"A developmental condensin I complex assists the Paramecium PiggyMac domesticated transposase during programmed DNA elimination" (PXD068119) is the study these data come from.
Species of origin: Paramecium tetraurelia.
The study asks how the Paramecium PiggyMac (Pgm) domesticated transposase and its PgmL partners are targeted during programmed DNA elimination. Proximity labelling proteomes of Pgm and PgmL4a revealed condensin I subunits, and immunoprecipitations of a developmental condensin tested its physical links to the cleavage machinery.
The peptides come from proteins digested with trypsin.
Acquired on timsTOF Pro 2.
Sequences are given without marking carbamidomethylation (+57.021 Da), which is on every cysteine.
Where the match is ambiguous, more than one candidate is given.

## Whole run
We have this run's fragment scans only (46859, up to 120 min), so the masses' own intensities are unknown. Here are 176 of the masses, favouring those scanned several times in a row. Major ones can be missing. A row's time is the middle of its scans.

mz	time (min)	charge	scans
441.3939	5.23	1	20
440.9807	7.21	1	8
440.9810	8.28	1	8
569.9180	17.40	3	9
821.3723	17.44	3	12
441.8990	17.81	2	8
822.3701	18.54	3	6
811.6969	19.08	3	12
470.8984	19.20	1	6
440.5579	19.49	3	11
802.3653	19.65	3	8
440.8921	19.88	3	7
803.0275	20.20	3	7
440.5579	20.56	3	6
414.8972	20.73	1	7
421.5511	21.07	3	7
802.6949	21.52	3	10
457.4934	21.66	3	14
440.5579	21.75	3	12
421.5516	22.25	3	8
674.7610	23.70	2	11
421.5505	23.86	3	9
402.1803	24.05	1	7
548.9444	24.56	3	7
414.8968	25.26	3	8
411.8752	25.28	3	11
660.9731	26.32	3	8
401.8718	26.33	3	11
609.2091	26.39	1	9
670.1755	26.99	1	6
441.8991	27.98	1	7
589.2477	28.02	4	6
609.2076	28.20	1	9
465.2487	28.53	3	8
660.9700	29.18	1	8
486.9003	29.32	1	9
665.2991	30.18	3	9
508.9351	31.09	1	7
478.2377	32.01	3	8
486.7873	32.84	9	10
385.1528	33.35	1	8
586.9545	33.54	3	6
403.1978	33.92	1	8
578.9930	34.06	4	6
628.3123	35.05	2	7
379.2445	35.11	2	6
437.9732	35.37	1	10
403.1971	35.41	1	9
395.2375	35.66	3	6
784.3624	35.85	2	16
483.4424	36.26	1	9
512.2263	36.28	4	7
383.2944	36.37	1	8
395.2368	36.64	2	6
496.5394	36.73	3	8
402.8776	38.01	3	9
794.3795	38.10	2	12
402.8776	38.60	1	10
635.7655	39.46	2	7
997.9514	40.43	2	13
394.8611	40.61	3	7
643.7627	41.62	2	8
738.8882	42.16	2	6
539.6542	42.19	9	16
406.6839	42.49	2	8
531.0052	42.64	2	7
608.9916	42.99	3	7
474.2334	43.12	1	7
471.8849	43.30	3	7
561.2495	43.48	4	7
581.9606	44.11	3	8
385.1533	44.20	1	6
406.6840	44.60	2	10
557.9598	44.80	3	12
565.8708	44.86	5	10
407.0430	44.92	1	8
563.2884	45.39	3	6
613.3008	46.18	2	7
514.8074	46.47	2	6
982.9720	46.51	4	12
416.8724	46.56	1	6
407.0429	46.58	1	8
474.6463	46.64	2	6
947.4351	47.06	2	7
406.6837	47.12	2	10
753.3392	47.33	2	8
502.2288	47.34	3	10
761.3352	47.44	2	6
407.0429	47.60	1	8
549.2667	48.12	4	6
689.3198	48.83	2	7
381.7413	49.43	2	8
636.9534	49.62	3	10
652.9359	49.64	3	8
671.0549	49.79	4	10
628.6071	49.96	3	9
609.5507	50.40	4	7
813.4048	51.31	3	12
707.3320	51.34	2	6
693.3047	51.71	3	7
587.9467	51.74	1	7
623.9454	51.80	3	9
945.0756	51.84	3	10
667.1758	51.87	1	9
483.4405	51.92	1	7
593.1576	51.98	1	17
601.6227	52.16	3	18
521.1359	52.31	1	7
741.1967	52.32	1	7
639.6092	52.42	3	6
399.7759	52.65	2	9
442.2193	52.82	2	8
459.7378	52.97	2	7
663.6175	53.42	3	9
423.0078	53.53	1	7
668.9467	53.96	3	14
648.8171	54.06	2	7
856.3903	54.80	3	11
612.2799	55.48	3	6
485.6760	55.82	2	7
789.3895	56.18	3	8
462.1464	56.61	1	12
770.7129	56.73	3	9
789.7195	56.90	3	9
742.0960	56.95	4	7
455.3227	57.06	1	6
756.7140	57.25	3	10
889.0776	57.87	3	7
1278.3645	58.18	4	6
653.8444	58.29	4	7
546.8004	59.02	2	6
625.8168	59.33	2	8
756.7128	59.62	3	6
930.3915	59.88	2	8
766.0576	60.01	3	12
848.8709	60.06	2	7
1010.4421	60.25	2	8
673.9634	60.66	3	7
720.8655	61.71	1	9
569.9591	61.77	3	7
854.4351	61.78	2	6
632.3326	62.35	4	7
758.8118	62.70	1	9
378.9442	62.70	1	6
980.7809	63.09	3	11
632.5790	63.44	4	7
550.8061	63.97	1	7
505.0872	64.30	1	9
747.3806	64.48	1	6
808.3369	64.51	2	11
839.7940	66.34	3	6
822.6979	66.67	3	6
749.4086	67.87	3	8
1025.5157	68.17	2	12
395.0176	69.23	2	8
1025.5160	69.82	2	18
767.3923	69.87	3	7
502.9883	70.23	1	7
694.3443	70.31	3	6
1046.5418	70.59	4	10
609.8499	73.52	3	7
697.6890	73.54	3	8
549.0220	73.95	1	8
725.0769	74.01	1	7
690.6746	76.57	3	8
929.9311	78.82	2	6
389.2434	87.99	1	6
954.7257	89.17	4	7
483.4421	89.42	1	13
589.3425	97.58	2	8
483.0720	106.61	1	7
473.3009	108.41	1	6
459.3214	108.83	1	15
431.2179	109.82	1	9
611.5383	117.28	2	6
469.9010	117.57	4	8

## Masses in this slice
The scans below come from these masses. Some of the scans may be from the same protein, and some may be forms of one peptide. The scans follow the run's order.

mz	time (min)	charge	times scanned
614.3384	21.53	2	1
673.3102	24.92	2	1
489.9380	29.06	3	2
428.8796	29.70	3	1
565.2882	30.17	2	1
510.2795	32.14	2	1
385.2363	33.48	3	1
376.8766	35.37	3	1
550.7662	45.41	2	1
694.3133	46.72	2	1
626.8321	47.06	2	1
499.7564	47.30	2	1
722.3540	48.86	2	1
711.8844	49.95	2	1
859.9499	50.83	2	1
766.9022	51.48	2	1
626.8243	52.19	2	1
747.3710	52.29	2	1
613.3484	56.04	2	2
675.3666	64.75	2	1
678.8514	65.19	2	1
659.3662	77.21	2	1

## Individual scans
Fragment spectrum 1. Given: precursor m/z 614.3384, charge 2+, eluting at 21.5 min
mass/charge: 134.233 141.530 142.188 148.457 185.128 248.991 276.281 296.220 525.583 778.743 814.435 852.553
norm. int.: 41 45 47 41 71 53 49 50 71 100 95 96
What it could be:
1) LAAASPQSAVGQK (prob. 60%)
Interpreted peaks: {"b_2": 185.128, "y_8": 814.435}

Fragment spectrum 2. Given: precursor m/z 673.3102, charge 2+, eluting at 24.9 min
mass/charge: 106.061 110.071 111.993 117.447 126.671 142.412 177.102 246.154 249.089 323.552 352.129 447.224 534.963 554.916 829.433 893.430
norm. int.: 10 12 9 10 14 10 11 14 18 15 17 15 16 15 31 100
What it could be:
1) GFM[Oxidation]TPQTSSM[Oxidation]VK (prob. 60%)
Interpreted peaks: {"a_2": 177.102, "internal M[Oxidation]T": 249.089, "b_3": 352.129, "y_8^2": 447.224, "y_8": 893.430}

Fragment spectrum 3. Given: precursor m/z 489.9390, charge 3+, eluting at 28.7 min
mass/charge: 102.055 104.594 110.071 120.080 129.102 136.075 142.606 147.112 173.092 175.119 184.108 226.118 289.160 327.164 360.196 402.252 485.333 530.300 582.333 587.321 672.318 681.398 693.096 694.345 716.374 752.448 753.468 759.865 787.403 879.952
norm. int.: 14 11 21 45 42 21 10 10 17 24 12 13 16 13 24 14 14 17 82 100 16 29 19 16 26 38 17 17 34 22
What it could be:
1) NRPTLVAEGGLANR (prob. 99%)
Interpreted peaks: {"immonium E": 102.055, "y_1": 175.119, "y_2": 289.160, "y_3": 360.196, "y_5": 530.300, "b_5": 582.333, "y_6": 587.321, "b_6": 681.398, "y_7": 716.374, "b_7": 752.448, "y_8": 787.403}

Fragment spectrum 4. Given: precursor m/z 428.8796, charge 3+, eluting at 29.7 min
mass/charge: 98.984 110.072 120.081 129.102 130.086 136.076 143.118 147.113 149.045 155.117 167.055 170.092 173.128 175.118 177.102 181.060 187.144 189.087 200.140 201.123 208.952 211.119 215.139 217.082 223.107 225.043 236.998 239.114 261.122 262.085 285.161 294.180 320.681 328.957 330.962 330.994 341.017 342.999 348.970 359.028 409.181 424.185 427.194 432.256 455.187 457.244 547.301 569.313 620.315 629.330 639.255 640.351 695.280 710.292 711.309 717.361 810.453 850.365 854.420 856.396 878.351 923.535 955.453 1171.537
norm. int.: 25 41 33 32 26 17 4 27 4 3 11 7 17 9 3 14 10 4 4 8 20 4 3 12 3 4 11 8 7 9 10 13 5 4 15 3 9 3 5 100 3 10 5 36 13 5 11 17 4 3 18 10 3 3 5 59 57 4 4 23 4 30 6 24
What it could be:
1) LSETHPYYFK (prob. 99%)
Interpreted peaks: {"immonium H": 110.072, "immonium F": 120.081, "y_1-H2O": 129.102, "y_1-NH3": 130.086, "immonium Y": 136.076, "y_1": 147.113, "a_2": 173.128, "b_2": 201.123, "y_2": 294.180, "internal PYY": 424.185, "internal SETH": 455.187, "y_3": 457.244, "y_4": 620.315, "y_5": 717.361, "y_6": 854.420, "y_9": 1171.537}
Further peaks fit a co-eluting peptide: NM[Oxidation]TLGLAHGLSR (3+, m/z 429.23): y_1 175.118, b_2 262.085, y_4 432.256, y_5 569.313, y_6 640.351, y_8 810.453, y_9 923.535

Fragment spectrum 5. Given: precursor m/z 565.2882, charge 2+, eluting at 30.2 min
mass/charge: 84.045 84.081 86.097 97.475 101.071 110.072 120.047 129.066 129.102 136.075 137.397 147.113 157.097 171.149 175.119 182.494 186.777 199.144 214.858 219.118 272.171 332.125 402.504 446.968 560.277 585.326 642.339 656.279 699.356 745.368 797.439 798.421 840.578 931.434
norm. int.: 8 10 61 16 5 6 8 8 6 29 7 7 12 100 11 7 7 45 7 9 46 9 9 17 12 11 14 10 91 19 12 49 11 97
What it could be:
1) VVADCALEPR (prob. 98%)
Interpreted peaks: {"immonium E-H2O": 84.045, "immonium L/I": 86.097, "a_2": 171.149, "y_1": 175.119, "b_2": 199.144, "y_2": 272.171, "y_5": 585.326, "y_6": 745.368, "y_8": 931.434}

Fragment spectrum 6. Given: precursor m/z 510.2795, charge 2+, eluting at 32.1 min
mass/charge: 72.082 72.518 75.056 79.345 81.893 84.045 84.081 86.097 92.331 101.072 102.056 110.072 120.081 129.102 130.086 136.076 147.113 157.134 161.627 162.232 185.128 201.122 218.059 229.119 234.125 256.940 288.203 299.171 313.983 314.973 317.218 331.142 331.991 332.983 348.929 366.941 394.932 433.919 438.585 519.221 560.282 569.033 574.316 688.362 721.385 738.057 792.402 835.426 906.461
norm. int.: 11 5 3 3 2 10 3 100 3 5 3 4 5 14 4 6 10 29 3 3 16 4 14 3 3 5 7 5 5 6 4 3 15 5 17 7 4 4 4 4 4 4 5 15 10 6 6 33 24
What it could be:
1) IANFEQVAK (prob. 99%)
Interpreted peaks: {"immonium V": 72.082, "immonium E-H2O": 84.045, "immonium K-NH3": 84.081, "immonium L/I": 86.097, "immonium Q": 101.072, "immonium E": 102.056, "immonium F": 120.081, "y_1-H2O": 129.102, "y_1-NH3": 130.086, "y_1": 147.113, "a_2": 157.134, "b_2": 185.128, "y_2-NH3": 201.122, "b_3": 299.171, "y_3": 317.218, "internal NFEQ": 519.221, "y_5": 574.316, "y_6": 721.385, "y_7": 835.426, "y_8": 906.461}

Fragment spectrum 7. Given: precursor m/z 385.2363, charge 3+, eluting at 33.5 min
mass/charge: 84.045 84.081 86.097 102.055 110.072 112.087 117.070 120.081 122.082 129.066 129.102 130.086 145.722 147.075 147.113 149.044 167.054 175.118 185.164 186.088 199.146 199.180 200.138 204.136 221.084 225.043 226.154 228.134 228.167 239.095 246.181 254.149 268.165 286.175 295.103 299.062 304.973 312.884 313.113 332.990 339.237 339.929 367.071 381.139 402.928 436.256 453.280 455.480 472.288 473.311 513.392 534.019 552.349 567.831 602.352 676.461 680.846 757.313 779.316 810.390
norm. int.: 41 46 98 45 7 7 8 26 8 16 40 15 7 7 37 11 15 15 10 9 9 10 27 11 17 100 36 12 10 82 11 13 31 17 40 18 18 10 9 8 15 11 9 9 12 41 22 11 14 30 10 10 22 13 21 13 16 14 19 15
What it could be:
1) KPINVENLVK (prob. 99%)
Interpreted peaks: {"immonium E-H2O": 84.045, "immonium K-NH3": 84.081, "immonium L/I": 86.097, "immonium E": 102.055, "y_1-H2O": 129.102, "y_1-NH3": 130.086, "y_1": 147.113, "b_2": 226.154, "y_2": 246.181, "b_5-NH3^2": 268.165, "b_3": 339.237, "b_4-NH3": 436.256, "b_4": 453.280, "y_4": 473.311, "b_5": 552.349, "y_5": 602.352}

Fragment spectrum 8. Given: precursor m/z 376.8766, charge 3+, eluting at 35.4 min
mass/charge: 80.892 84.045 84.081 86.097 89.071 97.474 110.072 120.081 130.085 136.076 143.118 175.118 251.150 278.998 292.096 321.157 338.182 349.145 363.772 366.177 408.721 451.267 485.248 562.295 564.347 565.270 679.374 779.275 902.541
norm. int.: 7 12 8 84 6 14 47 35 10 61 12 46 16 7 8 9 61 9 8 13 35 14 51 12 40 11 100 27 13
What it could be:
1) AQLHDLIYR (prob. 99%)
Interpreted peaks: {"immonium Q-NH3": 84.045, "immonium L/I": 86.097, "immonium H": 110.072, "immonium Y": 136.076, "y_1": 175.118, "internal LH": 251.150, "y_2-NH3": 321.157, "y_2": 338.182, "internal LHD": 366.177, "y_6^2": 408.721, "y_3": 451.267, "y_4": 564.347, "b_5": 565.270, "y_5": 679.374}

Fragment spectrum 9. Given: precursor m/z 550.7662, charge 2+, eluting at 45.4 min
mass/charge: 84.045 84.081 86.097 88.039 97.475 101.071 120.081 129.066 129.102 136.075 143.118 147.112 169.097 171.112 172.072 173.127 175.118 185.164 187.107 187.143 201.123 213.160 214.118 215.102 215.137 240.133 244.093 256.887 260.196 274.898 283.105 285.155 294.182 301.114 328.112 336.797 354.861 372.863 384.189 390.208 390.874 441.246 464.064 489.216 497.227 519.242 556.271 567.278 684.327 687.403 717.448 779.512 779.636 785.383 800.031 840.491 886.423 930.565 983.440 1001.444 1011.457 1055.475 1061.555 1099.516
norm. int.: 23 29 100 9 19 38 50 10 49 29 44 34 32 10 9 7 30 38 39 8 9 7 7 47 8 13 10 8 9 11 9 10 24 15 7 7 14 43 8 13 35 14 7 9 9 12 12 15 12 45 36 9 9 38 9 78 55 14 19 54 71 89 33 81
What it could be:
1) VDTTQDFFK (prob. 99%)
Interpreted peaks: {"immonium Q-NH3": 84.045, "immonium K-NH3": 84.081, "immonium D": 88.039, "immonium Q": 101.071, "immonium F": 120.081, "y_1-H2O": 129.102, "y_1": 147.112, "a_2": 187.107, "b_2": 215.102, "y_2": 294.182, "y_6-H2O^2": 384.189, "y_3": 441.246, "y_4": 556.271, "y_5": 684.327, "y_6": 785.383, "y_7": 886.423, "y_8-H2O": 983.440, "y_8": 1001.444}

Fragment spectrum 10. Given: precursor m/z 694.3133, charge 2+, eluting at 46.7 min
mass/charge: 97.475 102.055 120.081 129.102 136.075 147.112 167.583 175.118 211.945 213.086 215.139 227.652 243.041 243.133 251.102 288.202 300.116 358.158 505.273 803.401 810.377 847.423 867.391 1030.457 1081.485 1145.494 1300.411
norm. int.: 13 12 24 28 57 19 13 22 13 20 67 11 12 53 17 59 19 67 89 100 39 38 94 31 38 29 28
What it could be:
1) LEDYGPYM[Oxidation]DLR (prob. 99%)
Interpreted peaks: {"immonium E": 102.055, "immonium Y": 136.075, "y_1": 175.118, "a_2": 215.139, "b_2": 243.133, "y_2": 288.202, "b_3": 358.158, "y_7-CH4SO": 803.401, "y_6": 810.377, "y_7": 867.391, "y_8": 1030.457, "y_9-CH4SO": 1081.485, "y_9": 1145.494}

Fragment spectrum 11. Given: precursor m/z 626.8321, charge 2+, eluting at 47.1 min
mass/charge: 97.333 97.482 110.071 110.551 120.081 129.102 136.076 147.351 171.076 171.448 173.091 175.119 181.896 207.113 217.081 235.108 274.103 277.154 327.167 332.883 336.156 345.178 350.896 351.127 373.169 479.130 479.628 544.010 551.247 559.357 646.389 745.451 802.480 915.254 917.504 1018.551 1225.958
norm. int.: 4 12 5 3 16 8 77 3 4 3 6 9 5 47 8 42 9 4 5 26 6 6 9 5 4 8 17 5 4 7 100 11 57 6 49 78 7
What it could be:
1) YATDGVSSAILR (prob. 99%)
Interpreted peaks: {"immonium Y": 136.076, "internal AT": 173.091, "y_1": 175.119, "a_2": 207.113, "internal TD": 217.081, "b_2": 235.108, "internal TDG": 274.103, "b_3": 336.156, "internal VSSA": 345.178, "internal TDGV": 373.169, "y_5": 559.357, "y_6": 646.389, "y_7": 745.451, "y_8": 802.480, "y_9": 917.504, "y_10": 1018.551}

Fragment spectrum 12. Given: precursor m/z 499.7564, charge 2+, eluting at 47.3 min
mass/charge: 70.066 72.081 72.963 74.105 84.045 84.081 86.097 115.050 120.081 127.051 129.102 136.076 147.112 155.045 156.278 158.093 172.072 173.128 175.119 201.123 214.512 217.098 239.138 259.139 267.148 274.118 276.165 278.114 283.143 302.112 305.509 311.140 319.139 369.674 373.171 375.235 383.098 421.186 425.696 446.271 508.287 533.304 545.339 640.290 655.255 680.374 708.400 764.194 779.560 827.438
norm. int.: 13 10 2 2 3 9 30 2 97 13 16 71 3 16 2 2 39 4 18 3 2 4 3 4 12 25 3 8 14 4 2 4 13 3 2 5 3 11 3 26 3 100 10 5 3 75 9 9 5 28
What it could be:
1) GNFFSAVTR (prob. 99%)
Interpreted peaks: {"immonium V": 72.081, "immonium F": 120.081, "b_2-NH3": 155.045, "y_1-NH3": 158.093, "b_2": 172.072, "internal VT-CO": 173.128, "y_1": 175.119, "internal VT": 201.123, "y_2-NH3": 259.139, "y_2": 276.165, "b_3-NH3": 302.112, "b_3": 319.139, "y_3": 375.235, "y_4": 446.271, "y_5": 533.304, "y_6": 680.374, "y_7": 827.438}

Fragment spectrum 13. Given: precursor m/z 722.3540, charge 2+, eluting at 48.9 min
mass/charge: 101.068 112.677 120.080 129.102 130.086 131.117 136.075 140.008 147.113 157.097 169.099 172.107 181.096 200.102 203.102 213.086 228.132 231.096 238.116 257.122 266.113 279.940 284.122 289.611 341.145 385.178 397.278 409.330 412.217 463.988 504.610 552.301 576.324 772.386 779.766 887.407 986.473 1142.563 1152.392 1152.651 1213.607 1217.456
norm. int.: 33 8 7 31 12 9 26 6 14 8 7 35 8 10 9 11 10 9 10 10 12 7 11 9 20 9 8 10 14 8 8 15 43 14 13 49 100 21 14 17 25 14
What it could be:
1) ETAGVVDGYYLEK (prob. 99%)
Interpreted peaks: {"y_1-H2O": 129.102, "y_1-NH3": 130.086, "immonium Y": 136.075, "y_1": 147.113, "internal GV": 157.097, "a_2": 203.102, "b_2-H2O": 213.086, "internal AGV": 228.132, "b_2": 231.096, "b_3-H2O": 284.122, "b_4-H2O": 341.145, "y_4": 552.301, "y_6": 772.386, "y_7": 887.407, "y_8": 986.473, "y_10": 1142.563, "y_11": 1213.607}

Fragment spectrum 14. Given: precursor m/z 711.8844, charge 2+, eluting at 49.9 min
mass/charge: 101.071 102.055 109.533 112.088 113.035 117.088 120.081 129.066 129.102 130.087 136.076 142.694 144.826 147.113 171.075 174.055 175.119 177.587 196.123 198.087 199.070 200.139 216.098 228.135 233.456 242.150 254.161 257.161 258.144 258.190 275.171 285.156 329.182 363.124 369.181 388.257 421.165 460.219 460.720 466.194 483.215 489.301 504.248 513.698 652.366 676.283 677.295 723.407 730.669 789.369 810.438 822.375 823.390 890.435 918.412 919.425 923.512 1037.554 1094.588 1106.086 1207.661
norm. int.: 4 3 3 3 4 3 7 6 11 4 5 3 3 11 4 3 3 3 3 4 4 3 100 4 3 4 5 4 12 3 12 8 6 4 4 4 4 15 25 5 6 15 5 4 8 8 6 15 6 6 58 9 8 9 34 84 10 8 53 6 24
What it could be:
1) TNIGNLSAYTIQK (prob. 99%)
Interpreted peaks: {"immonium Q": 101.071, "y_1-H2O": 129.102, "y_1-NH3": 130.087, "immonium Y": 136.076, "y_1": 147.113, "b_2-H2O": 198.087, "b_2-NH3": 199.070, "internal NI-CO": 200.139, "b_2": 216.098, "internal NI": 228.135, "internal IQ": 242.150, "y_2-H2O": 257.161, "y_2-NH3": 258.144, "y_2": 275.171, "internal NIG": 285.156, "b_3": 329.182, "b_4-NH3": 369.181, "y_3": 388.257, "b_5-NH3": 483.215, "y_4": 489.301, "y_5": 652.366, "y_6": 723.407, "y_7": 810.438, "y_8": 923.512, "y_9": 1037.554, "y_10": 1094.588, "y_11": 1207.661}

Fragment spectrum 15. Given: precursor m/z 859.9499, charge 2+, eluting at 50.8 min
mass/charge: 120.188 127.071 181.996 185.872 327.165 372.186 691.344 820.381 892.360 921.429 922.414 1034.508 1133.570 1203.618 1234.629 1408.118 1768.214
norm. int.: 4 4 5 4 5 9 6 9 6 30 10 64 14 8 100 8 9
What it could be:
1) LSNGITVLTESASSPSR (prob. 90%)
Interpreted peaks: {"b_4": 372.186, "y_7": 691.344, "y_8": 820.381, "y_9": 921.429, "y_10": 1034.508, "y_11": 1133.570, "y_12": 1234.629}

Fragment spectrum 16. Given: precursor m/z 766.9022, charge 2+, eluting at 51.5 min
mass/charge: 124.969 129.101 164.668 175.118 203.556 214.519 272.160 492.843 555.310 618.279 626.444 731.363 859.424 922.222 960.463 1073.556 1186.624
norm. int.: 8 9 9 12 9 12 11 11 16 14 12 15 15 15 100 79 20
What it could be:
1) STSALLTQIDEAQR (prob. 99%)
Interpreted peaks: {"y_1": 175.118, "internal SAL": 272.160, "b_6-H2O": 555.310, "y_5": 618.279, "y_6": 731.363, "y_7": 859.424, "y_8": 960.463, "y_9": 1073.556, "y_10": 1186.624}

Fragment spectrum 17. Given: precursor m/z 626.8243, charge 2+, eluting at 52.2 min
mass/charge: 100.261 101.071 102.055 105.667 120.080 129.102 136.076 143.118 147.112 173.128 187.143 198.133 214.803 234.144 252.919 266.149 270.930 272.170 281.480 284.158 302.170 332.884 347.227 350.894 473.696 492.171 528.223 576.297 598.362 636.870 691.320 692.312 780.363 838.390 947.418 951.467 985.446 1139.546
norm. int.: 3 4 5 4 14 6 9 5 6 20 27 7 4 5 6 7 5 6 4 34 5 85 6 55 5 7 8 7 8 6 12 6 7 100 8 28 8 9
What it could be:
1) ISTIFDNDISK (prob. 99%)
Interpreted peaks: {"immonium F": 120.080, "y_1-H2O": 129.102, "y_1": 147.112, "a_2": 173.128, "y_2": 234.144, "b_3-H2O": 284.158, "b_3": 302.170, "y_3": 347.227, "internal FDND": 492.171, "y_5": 576.297, "y_6": 691.320, "y_7": 838.390, "y_8": 951.467, "y_10": 1139.546}

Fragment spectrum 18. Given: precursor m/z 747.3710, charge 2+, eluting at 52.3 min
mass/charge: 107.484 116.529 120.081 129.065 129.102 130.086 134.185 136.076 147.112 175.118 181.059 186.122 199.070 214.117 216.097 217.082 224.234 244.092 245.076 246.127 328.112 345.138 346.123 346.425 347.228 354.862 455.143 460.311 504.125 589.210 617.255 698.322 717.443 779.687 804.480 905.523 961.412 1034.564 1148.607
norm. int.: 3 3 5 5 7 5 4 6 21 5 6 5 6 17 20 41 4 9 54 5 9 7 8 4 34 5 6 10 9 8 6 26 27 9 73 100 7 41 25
What it could be:
1) DETNETSGSLLSIK (prob. 99%)
Interpreted peaks: {"y_1-H2O": 129.102, "y_1-NH3": 130.086, "y_1": 147.112, "internal TN": 216.097, "a_2": 217.082, "internal NE": 244.092, "b_2": 245.076, "b_3-H2O": 328.112, "internal ETN": 345.138, "b_3": 346.123, "y_3": 347.228, "y_4": 460.311, "b_5": 589.210, "y_7": 717.443, "y_8": 804.480, "y_9": 905.523, "y_10": 1034.564, "y_11": 1148.607}

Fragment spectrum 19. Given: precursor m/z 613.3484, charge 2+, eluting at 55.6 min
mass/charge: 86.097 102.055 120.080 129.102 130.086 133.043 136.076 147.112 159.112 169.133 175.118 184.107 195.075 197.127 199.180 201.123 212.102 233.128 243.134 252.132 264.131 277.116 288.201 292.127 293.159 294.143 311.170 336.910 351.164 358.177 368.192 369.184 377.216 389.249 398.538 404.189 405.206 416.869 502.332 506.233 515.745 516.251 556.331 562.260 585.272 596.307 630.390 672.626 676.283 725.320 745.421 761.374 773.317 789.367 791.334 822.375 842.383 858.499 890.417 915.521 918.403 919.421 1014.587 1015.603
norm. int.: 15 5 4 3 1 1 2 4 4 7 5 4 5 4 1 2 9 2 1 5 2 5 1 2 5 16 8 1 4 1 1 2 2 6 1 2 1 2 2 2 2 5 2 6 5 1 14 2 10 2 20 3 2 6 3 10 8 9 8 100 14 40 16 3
What it could be:
1) NPVGLDQLTIR (prob. 99%)
Interpreted peaks: {"immonium L/I": 86.097, "internal PV-CO": 169.133, "y_1": 175.118, "a_2": 184.107, "b_2-NH3": 195.075, "internal PV": 197.127, "b_2": 212.102, "y_2": 288.201, "b_3-H2O": 293.159, "b_3-NH3": 294.143, "b_3": 311.170, "b_4-NH3": 351.164, "b_4": 368.192, "y_3": 389.249, "y_4": 502.332, "y_10^2": 556.331, "b_6": 596.307, "y_5": 630.390, "y_6": 745.421, "y_7": 858.499, "y_8": 915.521, "y_9": 1014.587}

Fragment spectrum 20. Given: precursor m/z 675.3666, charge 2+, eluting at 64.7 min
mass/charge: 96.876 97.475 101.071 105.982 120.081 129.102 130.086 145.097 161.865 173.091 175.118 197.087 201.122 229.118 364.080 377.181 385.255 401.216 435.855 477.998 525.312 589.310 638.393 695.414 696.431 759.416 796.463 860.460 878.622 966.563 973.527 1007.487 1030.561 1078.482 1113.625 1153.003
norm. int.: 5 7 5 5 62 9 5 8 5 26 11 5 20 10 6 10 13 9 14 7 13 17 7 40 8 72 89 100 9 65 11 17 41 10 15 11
What it could be:
1) TAFGLTGLGM[Oxidation]PLR (prob. 99%)
Interpreted peaks: {"immonium F": 120.081, "a_2": 145.097, "b_2": 173.091, "y_1": 175.118, "b_4": 377.181, "y_3": 385.255, "y_5-CH4SO": 525.312, "y_5": 589.310, "y_6-CH4SO": 638.393, "y_7-CH4SO": 695.414, "y_7": 759.416, "y_8-CH4SO": 796.463, "y_8": 860.460, "y_10-CH4SO": 966.563, "y_10": 1030.561}

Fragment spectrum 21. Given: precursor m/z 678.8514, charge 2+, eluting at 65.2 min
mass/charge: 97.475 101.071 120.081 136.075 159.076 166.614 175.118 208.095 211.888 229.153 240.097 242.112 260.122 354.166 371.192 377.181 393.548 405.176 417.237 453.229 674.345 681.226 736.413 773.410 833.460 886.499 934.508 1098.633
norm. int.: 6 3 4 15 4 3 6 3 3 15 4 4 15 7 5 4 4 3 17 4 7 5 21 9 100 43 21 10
What it could be:
1) TGTYTPPGIFFR (prob. 99%)
Interpreted peaks: {"immonium F": 120.081, "immonium Y": 136.075, "b_2": 159.076, "y_1": 175.118, "b_3-H2O": 242.112, "b_3": 260.122, "b_4-H2O": 405.176, "y_7^2": 417.237, "y_6": 736.413, "y_7": 833.460, "y_8": 934.508}

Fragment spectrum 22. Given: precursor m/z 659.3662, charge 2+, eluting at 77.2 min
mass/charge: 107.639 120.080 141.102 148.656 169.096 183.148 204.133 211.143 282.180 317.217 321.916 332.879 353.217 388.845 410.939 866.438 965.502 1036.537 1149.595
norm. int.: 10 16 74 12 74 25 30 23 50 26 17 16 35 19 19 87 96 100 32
What it could be:
1) APLAVCEFLLGK (prob. 99%)
Interpreted peaks: {"immonium F": 120.080, "a_2": 141.102, "b_2": 169.096, "internal PL-CO": 183.148, "y_2": 204.133, "internal PL": 211.143, "b_3": 282.180, "y_3": 317.217, "b_4": 353.217, "y_7": 866.438, "y_8": 965.502, "y_9": 1036.537}

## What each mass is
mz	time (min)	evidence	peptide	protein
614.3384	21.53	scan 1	LAAASPQSAVGQK (uncertain)	Peptidase M16 C-terminal domain-containing protein (A0DCF4), if the peptide is right
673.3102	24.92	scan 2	GFM[Oxidation]TPQTSSM[Oxidation]VK (uncertain)	Uncharacterized protein (A0CF58), if the peptide is right
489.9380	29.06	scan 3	NRPTLVAEGGLANR	Peptidase M16 C-terminal domain-containing protein (A0DCF4)
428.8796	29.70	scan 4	LSETHPYYFK	Uncharacterized protein (A0CF58)
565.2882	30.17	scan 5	VVADCALEPR	Peptidase M16 C-terminal domain-containing protein (A0DCF4)
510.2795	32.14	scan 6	IANFEQVAK	asparagine--tRNA ligase (A0DKI6)
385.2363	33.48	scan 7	KPINVENLVK	Uncharacterized protein (A0DEB7)
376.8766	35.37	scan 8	AQLHDLIYR	Peptidase M16 C-terminal domain-containing protein (A0DCF4)
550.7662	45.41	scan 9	VDTTQDFFK	asparagine--tRNA ligase (A0DKI6)
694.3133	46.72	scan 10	LEDYGPYM[Oxidation]DLR	asparagine--tRNA ligase (A0DKI6)
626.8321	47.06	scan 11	YATDGVSSAILR	aspartyl aminopeptidase (A0D7K6)
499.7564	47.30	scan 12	GNFFSAVTR	asparagine--tRNA ligase (A0DKI6)
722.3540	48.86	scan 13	ETAGVVDGYYLEK	aspartyl aminopeptidase (A0D7K6)
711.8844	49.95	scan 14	TNIGNLSAYTIQK	Peptidase M16 C-terminal domain-containing protein (A0DCF4)
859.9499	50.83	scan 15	LSNGITVLTESASSPSR	a variant or close relative of Peptidase M16 C-terminal domain-containing protein (A0DCF4)
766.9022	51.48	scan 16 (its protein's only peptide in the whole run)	STSALLTQIDEAQR	Uncharacterized protein (A0BQI1) (rests on one peptide)
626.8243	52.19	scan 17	ISTIFDNDISK	a variant or close relative of asparagine--tRNA ligase (A0DKI6)
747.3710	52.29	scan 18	DETNETSGSLLSIK	Peptidase M16 C-terminal domain-containing protein (A0DCF4)
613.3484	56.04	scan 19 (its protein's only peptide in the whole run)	NPVGLDQLTIR	Small nuclear ribonucleoprotein Sm D1 (A0DU83) (rests on one peptide)
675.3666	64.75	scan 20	TAFGLTGLGM[Oxidation]PLR	Peptidase M16 C-terminal domain-containing protein (A0DCF4)
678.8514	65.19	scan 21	TGTYTPPGIFFR	Uncharacterized protein (A0DEB7)
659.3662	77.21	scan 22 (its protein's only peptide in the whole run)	APLAVCEFLLGK	Chromo domain-containing protein (A0BIW0) (rests on one peptide)

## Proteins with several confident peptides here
- Scans 3, 5, 8, 14, 15, 18 and 20: 7 peptides of Peptidase M16 C-terminal domain-containing protein (GSPATT00015599001, A0DCF4) or of its close relatives. Scan 1 may belong here too.
- Scans 6, 9, 10, 12 and 17: 5 peptides of asparagine--tRNA ligase (GSPATT00017883001, A0DKI6) or of its close relatives.
- Scans 7 and 21: 2 peptides of Uncharacterized protein (GSPATT00016210001, A0DEB7). These scans cover residues 205-216 and 228-237 of its 324 residues.
- Scans 11 and 13: 2 peptides of aspartyl aminopeptidase (GSPATT00013990001, A0D7K6). These scans cover residues 377-388 and 440-452 of its 471 residues.